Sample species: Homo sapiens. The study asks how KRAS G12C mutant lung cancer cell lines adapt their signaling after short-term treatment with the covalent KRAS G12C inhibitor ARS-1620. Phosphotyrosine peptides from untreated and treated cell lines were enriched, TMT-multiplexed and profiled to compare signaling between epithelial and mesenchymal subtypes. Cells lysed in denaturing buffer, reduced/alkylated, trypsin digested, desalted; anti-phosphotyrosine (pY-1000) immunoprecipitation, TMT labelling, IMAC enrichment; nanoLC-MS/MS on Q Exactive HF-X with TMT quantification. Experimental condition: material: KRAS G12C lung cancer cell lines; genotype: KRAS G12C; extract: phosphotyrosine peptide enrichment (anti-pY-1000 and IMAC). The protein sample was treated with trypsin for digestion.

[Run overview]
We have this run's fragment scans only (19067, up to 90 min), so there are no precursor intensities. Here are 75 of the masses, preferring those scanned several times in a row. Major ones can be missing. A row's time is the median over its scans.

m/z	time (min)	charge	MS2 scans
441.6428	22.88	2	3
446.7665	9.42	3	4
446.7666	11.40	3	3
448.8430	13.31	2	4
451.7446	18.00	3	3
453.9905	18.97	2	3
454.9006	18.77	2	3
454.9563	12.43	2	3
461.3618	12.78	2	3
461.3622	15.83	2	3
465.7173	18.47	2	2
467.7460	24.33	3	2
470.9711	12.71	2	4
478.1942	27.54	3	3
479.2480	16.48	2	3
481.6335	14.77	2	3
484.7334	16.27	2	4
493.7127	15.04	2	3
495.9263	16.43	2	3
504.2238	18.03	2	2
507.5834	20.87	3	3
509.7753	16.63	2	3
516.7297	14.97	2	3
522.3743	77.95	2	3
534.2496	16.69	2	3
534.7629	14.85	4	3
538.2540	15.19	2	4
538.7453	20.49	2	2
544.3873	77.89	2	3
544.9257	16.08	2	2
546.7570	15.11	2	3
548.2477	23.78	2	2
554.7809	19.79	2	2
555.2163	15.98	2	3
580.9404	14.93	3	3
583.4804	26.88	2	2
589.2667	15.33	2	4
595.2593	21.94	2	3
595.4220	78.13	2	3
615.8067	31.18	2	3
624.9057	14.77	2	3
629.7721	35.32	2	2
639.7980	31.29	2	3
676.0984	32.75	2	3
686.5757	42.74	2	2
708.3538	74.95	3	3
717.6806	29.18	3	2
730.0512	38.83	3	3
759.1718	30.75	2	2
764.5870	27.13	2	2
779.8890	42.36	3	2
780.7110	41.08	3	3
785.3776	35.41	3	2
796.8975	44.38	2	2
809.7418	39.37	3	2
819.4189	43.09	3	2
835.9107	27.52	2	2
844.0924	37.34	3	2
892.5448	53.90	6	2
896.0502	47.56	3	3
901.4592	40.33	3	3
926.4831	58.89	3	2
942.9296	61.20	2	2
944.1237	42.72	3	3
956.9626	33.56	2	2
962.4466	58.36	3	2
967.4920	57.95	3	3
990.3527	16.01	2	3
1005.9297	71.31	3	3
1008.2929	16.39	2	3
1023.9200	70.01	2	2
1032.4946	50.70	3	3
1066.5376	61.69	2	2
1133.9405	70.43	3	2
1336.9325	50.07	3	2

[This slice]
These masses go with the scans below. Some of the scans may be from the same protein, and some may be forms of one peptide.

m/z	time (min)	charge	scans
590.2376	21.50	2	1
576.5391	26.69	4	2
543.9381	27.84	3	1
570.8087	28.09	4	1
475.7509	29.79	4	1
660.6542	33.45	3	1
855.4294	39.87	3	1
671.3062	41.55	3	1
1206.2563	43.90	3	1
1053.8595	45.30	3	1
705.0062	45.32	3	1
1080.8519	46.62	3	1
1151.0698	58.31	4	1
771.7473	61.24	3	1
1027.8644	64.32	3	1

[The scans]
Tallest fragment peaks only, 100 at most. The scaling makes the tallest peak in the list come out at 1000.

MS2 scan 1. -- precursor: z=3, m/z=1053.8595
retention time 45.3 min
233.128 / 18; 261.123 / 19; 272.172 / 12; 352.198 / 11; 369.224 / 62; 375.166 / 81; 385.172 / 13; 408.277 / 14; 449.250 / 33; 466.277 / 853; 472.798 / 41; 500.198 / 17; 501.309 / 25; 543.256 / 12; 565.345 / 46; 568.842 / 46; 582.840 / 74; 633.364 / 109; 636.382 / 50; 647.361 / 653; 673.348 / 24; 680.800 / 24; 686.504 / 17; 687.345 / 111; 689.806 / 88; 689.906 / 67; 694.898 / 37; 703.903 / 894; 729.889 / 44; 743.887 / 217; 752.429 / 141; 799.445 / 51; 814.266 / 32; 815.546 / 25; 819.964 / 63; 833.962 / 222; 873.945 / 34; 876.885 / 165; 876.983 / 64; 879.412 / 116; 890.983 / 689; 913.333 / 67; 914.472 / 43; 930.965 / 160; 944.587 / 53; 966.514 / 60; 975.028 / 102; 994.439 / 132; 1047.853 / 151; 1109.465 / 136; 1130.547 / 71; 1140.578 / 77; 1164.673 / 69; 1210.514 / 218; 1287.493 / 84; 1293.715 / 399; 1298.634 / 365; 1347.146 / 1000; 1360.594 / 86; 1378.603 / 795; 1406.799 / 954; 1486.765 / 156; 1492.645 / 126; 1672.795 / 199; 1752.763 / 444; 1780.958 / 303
Proposed peptides: {"[TMT6plex]-VK[TMT6plex]EEGYELPYNPATDDY[Phospho]AVPPPR at M+1": 0.99}
Source protein: Docking protein 1 (DOK1, Q99704)
Interpreted peaks: {"233.128": "int PY-28", "261.123": "int PY", "272.172": "y2", "352.198": "y3-17", "369.224": "y3", "375.166": "int PYN", "385.172": "int PATD", "408.277": "b3(2+)", "449.250": "y4-17", "466.277": "y4", "472.798": "b4(2+)", "500.198": "int PATDD", "501.309": "b5(2+)", "543.256": "int PYNPA", "565.345": "y5", "582.840": "b6(2+)", "636.382": "y6", "647.361": "b7(2+)", "680.800": "y12-18(2+)", "686.504": "b2", "689.806": "y12(2+)", "694.898": "b8-18(2+)", "703.903": "b8(2+)", "752.429": "b9(2+)", "815.546": "b3", "833.962": "b10(2+)", "876.885": "y15(2+)", "879.412": "y7", "890.983": "b11(2+)", "944.587": "b4", "966.514": "b13-17(2+)", "975.028": "b13(2+)", "994.439": "y8", "1047.853": "parent-17(3+)", "1109.465": "y9", "1140.578": "b16(2+)", "1164.673": "b6", "1210.514": "y10", "1293.715": "b7", "1347.146": "b19(2+)", "1360.594": "y12-18", "1378.603": "y12", "1406.799": "b8", "1492.645": "y13", "1752.763": "y15", "1780.958": "b11"}

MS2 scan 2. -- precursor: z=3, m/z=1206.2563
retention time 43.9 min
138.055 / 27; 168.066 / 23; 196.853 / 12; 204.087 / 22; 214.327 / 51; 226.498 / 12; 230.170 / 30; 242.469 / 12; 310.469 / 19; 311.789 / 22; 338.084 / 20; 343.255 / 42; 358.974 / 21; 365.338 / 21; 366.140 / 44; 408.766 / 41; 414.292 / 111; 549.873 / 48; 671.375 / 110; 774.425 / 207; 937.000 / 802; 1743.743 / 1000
Proposed peptides: {"[TMT6plex]-IAPC[Carbamidomethyl]PSQDSLY[Phospho]SDPLDSTSAQAGEGVQRK[TMT6plex] at M+1": 0.45, "[TMT6plex]-IAPC[Carbamidomethyl]PS[Phospho]QDSLYSDPLDSTSAQAGEGVQRK[TMT6plex] at M+1": 0.05, "[TMT6plex]-IAPC[Carbamidomethyl]PSQDS[Phospho]LYSDPLDSTSAQAGEGVQRK[TMT6plex] at M+1": 0.05}
The doubt is over which residue is modified.
Source protein: Docking protein 1 (DOK1, Q99704), if the peptide is right
Interpreted peaks (top candidate): {"230.170": "tag ion", "343.255": "b1", "408.766": "y5(2+)", "414.292": "b2", "671.375": "b4", "774.425": "y13(2+)", "937.000": "y16(2+)", "1743.743": "b13"}

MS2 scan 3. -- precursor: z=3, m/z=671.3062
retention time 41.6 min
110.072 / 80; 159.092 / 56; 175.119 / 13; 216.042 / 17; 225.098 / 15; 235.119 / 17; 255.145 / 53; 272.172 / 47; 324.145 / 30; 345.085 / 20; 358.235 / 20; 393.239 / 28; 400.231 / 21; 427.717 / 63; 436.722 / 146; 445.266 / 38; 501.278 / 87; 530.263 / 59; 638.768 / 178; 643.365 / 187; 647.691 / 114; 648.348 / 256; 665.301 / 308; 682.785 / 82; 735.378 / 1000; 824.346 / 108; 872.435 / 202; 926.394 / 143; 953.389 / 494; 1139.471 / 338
Proposed peptides: {"[TMT6plex]-YTY[Phospho]SEWHSFTQPR at M+1": 0.70, "[TMT6plex]-Y[Phospho]TYSEWHSFTQPR at M+1": 0.30}
The doubt is over which residue is modified.
Source protein: Desmocollin-2 (DSC2, Q02487) (or a close relative)
Interpreted peaks (top candidate): {"110.072": "Imm-H", "159.092": "Imm-W", "175.119": "y1", "216.042": "Imm-Y(ph)", "225.098": "int HS", "255.145": "y2-17", "272.172": "y2", "324.145": "int WH", "345.085": "int TY[Phospho]", "393.239": "b1", "400.231": "y3", "427.717": "y7-18(2+)", "436.722": "y7(2+)", "501.278": "y4", "638.768": "b7(2+)", "648.348": "y5", "665.301": "parent-17(3+)", "735.378": "y6", "824.346": "b4", "872.435": "y7", "953.389": "b5", "1139.471": "b6"}

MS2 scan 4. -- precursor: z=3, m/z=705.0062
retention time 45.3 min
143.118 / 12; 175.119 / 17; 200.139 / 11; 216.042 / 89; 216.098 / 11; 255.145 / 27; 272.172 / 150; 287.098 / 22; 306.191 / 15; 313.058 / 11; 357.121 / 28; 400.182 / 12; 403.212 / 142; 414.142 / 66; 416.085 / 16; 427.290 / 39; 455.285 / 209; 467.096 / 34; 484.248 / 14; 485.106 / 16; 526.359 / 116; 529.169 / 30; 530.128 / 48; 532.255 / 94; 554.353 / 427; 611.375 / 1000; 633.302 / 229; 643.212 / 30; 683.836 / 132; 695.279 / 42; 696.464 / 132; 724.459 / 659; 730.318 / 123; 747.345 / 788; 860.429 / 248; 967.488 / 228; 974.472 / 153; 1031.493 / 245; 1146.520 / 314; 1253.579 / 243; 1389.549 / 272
Proposed peptides: {"[TMT6plex]-PAVGIY[Phospho]NDNINTEMPR": 0.98}
Source protein: CUB domain-containing protein 1 (CDCP1, Q9H5V8)
Interpreted peaks: {"175.119": "y1", "216.042": "Imm-Y(ph)", "216.098": "int NT", "255.145": "y2-17", "272.172": "y2", "357.121": "int IY[Phospho]", "403.212": "y3", "414.142": "int GIY[Phospho]", "526.359": "a4", "532.255": "y4", "554.353": "b4", "633.302": "y5", "730.318": "y6-17", "747.345": "y6", "860.429": "y7", "974.472": "y8", "1253.579": "b9"}

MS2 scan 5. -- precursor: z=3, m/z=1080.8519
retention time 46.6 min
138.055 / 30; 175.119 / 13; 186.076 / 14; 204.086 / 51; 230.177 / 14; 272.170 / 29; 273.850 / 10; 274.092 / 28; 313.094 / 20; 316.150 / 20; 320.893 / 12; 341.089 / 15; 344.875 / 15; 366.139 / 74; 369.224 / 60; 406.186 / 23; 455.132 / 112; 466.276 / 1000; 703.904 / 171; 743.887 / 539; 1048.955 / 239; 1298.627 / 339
Proposed peptides: {"[TMT6plex]-VK[TMT6plex]EEGY[Phospho]ELPY[Phospho]NPATDDYAVPPPR at M+2": 0.55, "[TMT6plex]-VK[TMT6plex]EEGY[Phospho]ELPYNPATDDY[Phospho]AVPPPR at M+2": 0.20, "[TMT6plex]-VK[TMT6plex]EEGYELPY[Phospho]NPATDDY[Phospho]AVPPPR at M+2": 0.05}
The doubt is over which residue is modified.
Source protein: Docking protein 1 (DOK1, Q99704)
Interpreted peaks (top candidate): {"175.119": "y1", "272.170": "y2", "313.094": "int PY[Phospho]-28", "341.089": "int PY[Phospho]", "369.224": "y3", "455.132": "int PY[Phospho]N", "466.276": "y4", "743.887": "b8(2+)", "1298.627": "y12"}

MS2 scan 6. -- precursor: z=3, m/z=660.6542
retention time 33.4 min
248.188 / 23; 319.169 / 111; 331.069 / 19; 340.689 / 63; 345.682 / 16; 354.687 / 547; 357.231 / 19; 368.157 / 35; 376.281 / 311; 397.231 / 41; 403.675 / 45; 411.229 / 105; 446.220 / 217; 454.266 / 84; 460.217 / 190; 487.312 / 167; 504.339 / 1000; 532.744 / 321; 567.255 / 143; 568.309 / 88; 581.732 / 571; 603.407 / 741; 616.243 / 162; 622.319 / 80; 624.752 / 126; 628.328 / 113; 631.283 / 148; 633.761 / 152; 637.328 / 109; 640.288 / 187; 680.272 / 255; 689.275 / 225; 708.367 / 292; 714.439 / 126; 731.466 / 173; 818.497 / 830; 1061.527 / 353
Proposed peptides: {"[TMT6plex]-SHNS[Phospho]ALY[Phospho]SQVQK[TMT6plex]": 0.95}
Source protein: Docking protein 1 (DOK1, Q99704)
Interpreted peaks: {"319.169": "b4-98(2+)", "331.069": "int Y[Phospho]S", "354.687": "b5-98(2+)", "368.157": "b4(2+)", "376.281": "y1", "403.675": "b5(2+)", "411.229": "b6-98(2+)", "454.266": "b2", "460.217": "b6(2+)", "487.312": "y2-17", "504.339": "y2", "532.744": "b7-98(2+)", "568.309": "b3", "581.732": "b7(2+)", "603.407": "y3", "616.243": "b8-18(2+)", "637.328": "b4-98", "640.288": "b9-98(2+)", "680.272": "b9-18(2+)", "689.275": "b9(2+)", "708.367": "b5-98", "714.439": "y4-17", "731.466": "y4", "818.497": "y5", "1061.527": "y6"}

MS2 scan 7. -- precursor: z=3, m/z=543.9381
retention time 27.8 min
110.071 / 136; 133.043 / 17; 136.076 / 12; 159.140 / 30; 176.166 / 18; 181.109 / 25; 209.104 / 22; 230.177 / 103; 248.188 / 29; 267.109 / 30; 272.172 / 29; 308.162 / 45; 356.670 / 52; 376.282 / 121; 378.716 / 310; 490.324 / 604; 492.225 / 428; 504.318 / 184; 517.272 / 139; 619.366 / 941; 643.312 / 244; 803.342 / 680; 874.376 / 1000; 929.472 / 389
Proposed peptides: {"[TMT6plex]-Y[Phospho]GIC[Carbamidomethyl]AHENK[TMT6plex]": 0.90}
Source protein: Palmitoyltransferase ZDHHC13 (ZDHHC13, Q8IUH4)
Interpreted peaks: {"110.071": "Imm-H", "133.043": "Imm-C(cam)", "136.076": "Imm-Y", "181.109": "int AH-28", "209.104": "int AH", "267.109": "int HE", "376.282": "y1", "378.716": "y4(2+)", "490.324": "y2", "619.366": "y3", "643.312": "b3", "803.342": "b4", "874.376": "b5"}

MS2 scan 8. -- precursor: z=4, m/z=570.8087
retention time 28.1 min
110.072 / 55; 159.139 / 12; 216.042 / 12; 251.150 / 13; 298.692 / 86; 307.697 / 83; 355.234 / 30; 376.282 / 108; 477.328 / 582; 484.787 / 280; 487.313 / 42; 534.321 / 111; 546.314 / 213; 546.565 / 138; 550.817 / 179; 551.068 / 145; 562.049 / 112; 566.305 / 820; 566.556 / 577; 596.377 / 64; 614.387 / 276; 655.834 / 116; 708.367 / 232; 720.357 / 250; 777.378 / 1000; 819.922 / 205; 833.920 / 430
Proposed peptides: {"[TMT6plex]-HK[TMT6plex]EDVY[Phospho]ENLHTK[TMT6plex]": 0.99}
Source protein: Tyrosine-protein phosphatase non-receptor type 6 (PTPN6, P29350)
Interpreted peaks: {"110.072": "Imm-H", "216.042": "Imm-Y(ph)", "251.150": "int LH", "298.692": "y3-18(2+)", "307.697": "y3(2+)", "355.234": "y4-18(2+)", "376.282": "y1", "477.328": "y2", "484.787": "b4(2+)", "487.313": "int K[TMT6plex]E", "534.321": "b5(2+)", "546.314": "parent-98(4+)", "546.565": "parent-98(4+) iso1", "566.305": "parent-18(4+)", "566.556": "parent-17(4+)", "596.377": "y3-18", "614.387": "y3", "655.834": "b6(2+)", "720.357": "b7(2+)", "777.378": "b8(2+)", "833.920": "b9(2+)"}

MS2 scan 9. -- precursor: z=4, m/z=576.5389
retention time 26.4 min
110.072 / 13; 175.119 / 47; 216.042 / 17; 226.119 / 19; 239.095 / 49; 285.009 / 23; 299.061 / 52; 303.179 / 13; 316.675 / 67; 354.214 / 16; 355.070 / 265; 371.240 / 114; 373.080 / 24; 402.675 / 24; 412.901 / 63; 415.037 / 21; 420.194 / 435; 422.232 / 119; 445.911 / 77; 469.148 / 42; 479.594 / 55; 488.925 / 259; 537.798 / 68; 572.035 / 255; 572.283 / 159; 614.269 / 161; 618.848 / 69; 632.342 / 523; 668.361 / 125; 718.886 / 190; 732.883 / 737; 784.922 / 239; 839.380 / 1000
Proposed peptides: {"[TMT6plex]-RMDERPIHAEPQY[Phospho]PVR": 0.90}
Source protein: Cadherin-2 (CDH2, P19022)
Interpreted peaks: {"110.072": "Imm-H", "175.119": "y1", "216.042": "Imm-Y(ph)", "226.119": "int PQ", "316.675": "b3(2+)", "354.214": "y3-17", "371.240": "y3", "420.194": "y6(2+)", "422.232": "b8(3+)", "445.911": "b9(3+)", "469.148": "int PQY[Phospho]", "488.925": "b10(3+)", "572.035": "parent-18(4+)", "572.283": "parent-17(4+)", "614.269": "y4", "632.342": "b3", "668.361": "b9(2+)", "732.883": "b10(2+)", "839.380": "y6"}

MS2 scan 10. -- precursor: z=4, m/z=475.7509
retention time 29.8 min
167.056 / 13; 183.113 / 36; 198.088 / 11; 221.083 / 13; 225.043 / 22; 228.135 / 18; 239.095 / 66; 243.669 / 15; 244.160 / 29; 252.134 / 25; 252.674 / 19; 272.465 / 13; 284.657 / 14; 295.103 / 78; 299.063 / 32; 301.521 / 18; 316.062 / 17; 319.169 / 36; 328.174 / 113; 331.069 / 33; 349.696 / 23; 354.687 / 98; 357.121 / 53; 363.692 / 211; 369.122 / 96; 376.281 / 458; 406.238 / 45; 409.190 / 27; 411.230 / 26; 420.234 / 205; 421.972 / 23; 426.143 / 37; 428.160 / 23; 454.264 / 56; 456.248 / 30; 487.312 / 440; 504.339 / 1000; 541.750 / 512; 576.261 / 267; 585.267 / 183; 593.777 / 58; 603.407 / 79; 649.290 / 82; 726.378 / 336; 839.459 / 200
Against scan 6, this peptide measures about 79.97 Da lighter. Shared peaks include that scan's b2, y1, y2 and y3. Moved by the same mass, divided by the ion's charge: that scan's b4(2+) to 328.174, b5(2+) to 363.692, b6(2+) to 420.234, b7(2+) to 541.750, b9(2+) to 649.290.
Proposed peptides: {"[TMT6plex]-SHNSALY[Phospho]SQVQK[TMT6plex]": 0.98}
Source protein: Docking protein 1 (DOK1, Q99704)
Interpreted peaks: {"228.135": "int QV", "244.160": "y2-17(2+)", "252.674": "y2(2+)", "284.657": "b3(2+)", "319.169": "b4-18(2+)", "328.174": "b4(2+)", "331.069": "int Y[Phospho]S", "354.687": "b5-18(2+)", "357.121": "int LY[Phospho]", "363.692": "b5(2+)", "376.281": "y1", "411.230": "b6-18(2+)", "420.234": "b6(2+)", "428.160": "int ALY[Phospho]", "454.264": "b2", "487.312": "y2-17", "504.339": "y2", "541.750": "b7(2+)", "576.261": "b8-18(2+)", "585.267": "b8(2+)", "603.407": "y3", "649.290": "b9(2+)", "726.378": "b5", "839.459": "b6"}

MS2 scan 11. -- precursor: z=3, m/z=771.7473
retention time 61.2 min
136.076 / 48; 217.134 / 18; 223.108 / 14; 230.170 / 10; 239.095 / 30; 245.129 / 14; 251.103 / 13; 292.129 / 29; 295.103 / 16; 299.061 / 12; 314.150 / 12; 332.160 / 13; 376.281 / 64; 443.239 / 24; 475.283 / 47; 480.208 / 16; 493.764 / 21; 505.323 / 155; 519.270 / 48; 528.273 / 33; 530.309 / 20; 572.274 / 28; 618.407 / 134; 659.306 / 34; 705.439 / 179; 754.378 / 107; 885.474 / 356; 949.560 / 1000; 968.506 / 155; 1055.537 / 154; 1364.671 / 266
Proposed peptides: {"[TMT6plex]-Y[Phospho]VSLITSYQPFSLEK[TMT6plex]": 0.99}
Source protein: Interferon gamma receptor 1 (IFNGR1, P15260)
Interpreted peaks: {"136.076": "Imm-Y", "217.134": "int PF-28", "223.108": "int SY-28", "230.170": "tag ion", "245.129": "int PF", "251.103": "int SY", "292.129": "int YQ", "376.281": "y1", "475.283": "y6(2+)", "505.323": "y2", "530.309": "y7-18(2+)", "572.274": "b2", "618.407": "y3", "659.306": "b3", "705.439": "y4", "754.378": "b4-18", "885.474": "b5", "949.560": "y6", "968.506": "b6-18", "1055.537": "b7-18", "1364.671": "b9"}

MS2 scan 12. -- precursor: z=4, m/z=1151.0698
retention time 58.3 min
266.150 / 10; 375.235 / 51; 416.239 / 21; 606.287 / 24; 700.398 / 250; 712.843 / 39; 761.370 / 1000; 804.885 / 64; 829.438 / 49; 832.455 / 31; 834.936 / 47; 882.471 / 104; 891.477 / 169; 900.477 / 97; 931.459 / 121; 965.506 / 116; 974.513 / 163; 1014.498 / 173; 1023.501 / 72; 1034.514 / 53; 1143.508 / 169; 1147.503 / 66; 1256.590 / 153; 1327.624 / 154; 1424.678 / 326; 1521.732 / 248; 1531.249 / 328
Proposed peptides: {"[TMT6plex]-ADSHEGEVAEGK[TMT6plex]LPS[Phospho]PPGPQELLDSPPALY[Phospho]AEPLDSLR at M+1": 0.65, "[TMT6plex]-ADS[Phospho]HEGEVAEGK[TMT6plex]LPSPPGPQELLDSPPALY[Phospho]AEPLDSLR at M+1": 0.20}
The doubt is over which residue is modified.
Source protein: Docking protein 1 (DOK1, Q99704)
Interpreted peaks (top candidate): {"266.150": "int PPA", "375.235": "y3", "416.239": "b2", "606.287": "int PPGPQE", "700.398": "y6", "712.843": "y12(2+)", "761.370": "y13(2+)", "804.885": "y14(2+)", "829.438": "y7", "834.936": "b12(2+)", "882.471": "y8-18", "891.477": "b13(2+)", "900.477": "y8", "974.513": "b15-98(2+)", "1014.498": "b15-18(2+)", "1023.501": "b15(2+)", "1143.508": "y9", "1256.590": "y10", "1327.624": "y11", "1424.678": "y12", "1521.732": "y13", "1531.249": "b25-18(2+)"}

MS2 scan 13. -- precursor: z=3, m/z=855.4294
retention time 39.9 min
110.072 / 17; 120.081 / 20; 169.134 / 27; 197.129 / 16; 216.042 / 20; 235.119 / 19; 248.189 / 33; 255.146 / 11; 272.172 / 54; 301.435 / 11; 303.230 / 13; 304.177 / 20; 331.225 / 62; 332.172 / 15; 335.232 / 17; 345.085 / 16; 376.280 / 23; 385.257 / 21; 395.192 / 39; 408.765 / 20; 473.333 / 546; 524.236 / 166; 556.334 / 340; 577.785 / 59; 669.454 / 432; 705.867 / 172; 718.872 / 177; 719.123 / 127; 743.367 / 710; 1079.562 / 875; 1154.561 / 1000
Proposed peptides: {"[TMT6plex]-TPQPPAEEPPHPLTY[Phospho]SQLPR": 0.90}
Source protein: Caskin-2 (CASKIN2, Q8WXE0)
Interpreted peaks: {"110.072": "Imm-H", "216.042": "Imm-Y(ph)", "235.119": "int PH", "255.146": "y2-17", "272.172": "y2", "332.172": "int PPH", "345.085": "int TY[Phospho]", "385.257": "y3", "395.192": "int PPAE", "524.236": "int PPAEE", "556.334": "b3", "577.785": "y9(2+)", "705.867": "b11(2+)", "743.367": "y12(2+)", "1079.562": "b8", "1154.561": "y9"}

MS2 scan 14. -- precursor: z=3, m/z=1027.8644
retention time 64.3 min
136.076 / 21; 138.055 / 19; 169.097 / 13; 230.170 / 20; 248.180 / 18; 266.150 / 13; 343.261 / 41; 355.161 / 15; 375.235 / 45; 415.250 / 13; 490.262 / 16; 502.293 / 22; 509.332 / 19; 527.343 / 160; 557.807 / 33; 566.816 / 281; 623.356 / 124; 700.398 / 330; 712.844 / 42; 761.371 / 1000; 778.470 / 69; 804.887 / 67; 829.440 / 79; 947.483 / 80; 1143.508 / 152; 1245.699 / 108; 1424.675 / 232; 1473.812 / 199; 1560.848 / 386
Proposed peptides: {"[TMT6plex]-LPSPPGPQELLDSPPALY[Phospho]AEPLDSLR": 0.90}
Source protein: Docking protein 1 (DOK1, Q99704)
Interpreted peaks: {"136.076": "Imm-Y", "169.097": "int PA", "230.170": "tag ion", "266.150": "int PPA", "355.161": "int PQE", "375.235": "y3", "490.262": "y4", "509.332": "b3-18", "527.343": "b3", "700.398": "y6", "712.844": "y12(2+)", "761.371": "y13(2+)", "778.470": "b6", "804.887": "y14(2+)", "829.440": "y7", "1143.508": "y9", "1245.699": "b10", "1424.675": "y12", "1473.812": "b12", "1560.848": "b13"}

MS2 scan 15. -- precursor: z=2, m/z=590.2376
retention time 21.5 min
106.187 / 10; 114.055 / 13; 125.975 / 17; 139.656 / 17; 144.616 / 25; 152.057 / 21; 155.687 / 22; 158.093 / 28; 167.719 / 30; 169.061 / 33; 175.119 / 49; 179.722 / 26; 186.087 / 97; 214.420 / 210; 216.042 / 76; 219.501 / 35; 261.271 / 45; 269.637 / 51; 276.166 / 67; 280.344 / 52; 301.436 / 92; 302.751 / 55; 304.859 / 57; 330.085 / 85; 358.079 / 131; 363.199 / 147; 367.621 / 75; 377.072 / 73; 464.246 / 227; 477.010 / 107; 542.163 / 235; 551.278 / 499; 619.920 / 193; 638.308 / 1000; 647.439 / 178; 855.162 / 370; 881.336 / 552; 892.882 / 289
Proposed peptides: {"[Acetyl]-AANY[Phospho]SSTSTR": 0.99}
Source protein: Transmembrane protein 43 (TMEM43, Q9BTV4)
Interpreted peaks: {"114.055": "b1", "158.093": "y1-17", "175.119": "y1", "186.087": "int AN", "216.042": "Imm-Y(ph)", "276.166": "y2", "330.085": "int NY[Phospho]-28", "358.079": "int NY[Phospho]", "363.199": "y3", "464.246": "y4", "542.163": "b4", "551.278": "y5", "638.308": "y6", "881.336": "y7"}

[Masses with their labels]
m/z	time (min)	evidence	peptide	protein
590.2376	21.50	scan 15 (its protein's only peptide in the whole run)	[Acetyl]-AANY[Phospho]SSTSTR	TMEM43 (rests on one peptide)
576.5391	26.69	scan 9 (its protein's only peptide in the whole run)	[TMT6plex]-RMDERPIHAEPQY[Phospho]PVR	CDH2 (rests on one peptide)
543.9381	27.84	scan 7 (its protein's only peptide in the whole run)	[TMT6plex]-Y[Phospho]GIC[Carbamidomethyl]AHENK[TMT6plex]	ZDHHC13 (rests on one peptide)
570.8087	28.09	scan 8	[TMT6plex]-HK[TMT6plex]EDVY[Phospho]ENLHTK[TMT6plex]	PTPN6
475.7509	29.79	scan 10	[TMT6plex]-SHNSALY[Phospho]SQVQK[TMT6plex]	DOK1
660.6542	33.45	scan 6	[TMT6plex]-SHNS[Phospho]ALY[Phospho]SQVQK[TMT6plex]	DOK1
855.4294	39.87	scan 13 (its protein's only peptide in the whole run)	[TMT6plex]-TPQPPAEEPPHPLTY[Phospho]SQLPR	CASKIN2 (rests on one peptide)
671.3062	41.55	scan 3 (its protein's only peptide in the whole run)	[TMT6plex]-YTY[Phospho]SEWHSFTQPR at M+1 (site uncertain)	DSC2 (or a close relative) (rests on one peptide)
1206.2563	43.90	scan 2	[TMT6plex]-IAPC[Carbamidomethyl]PSQDSLY[Phospho]SDPLDSTSAQAGEGVQRK[TMT6plex] at M+1 (only a guess)	DOK1, if the peptide is right
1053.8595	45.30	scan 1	[TMT6plex]-VK[TMT6plex]EEGYELPYNPATDDY[Phospho]AVPPPR at M+1	DOK1
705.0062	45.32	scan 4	[TMT6plex]-PAVGIY[Phospho]NDNINTEMPR	CDCP1
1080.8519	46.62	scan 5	[TMT6plex]-VK[TMT6plex]EEGY[Phospho]ELPY[Phospho]NPATDDYAVPPPR at M+2 (site uncertain)	DOK1
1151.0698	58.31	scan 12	[TMT6plex]-ADSHEGEVAEGK[TMT6plex]LPS[Phospho]PPGPQELLDSPPALY[Phospho]AEPLDSLR at M+1 (site uncertain)	DOK1
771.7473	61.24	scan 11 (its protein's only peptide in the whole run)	[TMT6plex]-Y[Phospho]VSLITSYQPFSLEK[TMT6plex]	IFNGR1 (rests on one peptide)
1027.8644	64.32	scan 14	[TMT6plex]-LPSPPGPQELLDSPPALY[Phospho]AEPLDSLR	DOK1

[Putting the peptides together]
- Scans 1, 5, 6, 10, 12 and 14: 4 peptides of Docking protein 1 (DOK1, Q99704). These scans cover residues 267-304, 393-415 and 443-454 of its 481 residues. Scan 2 may belong here too.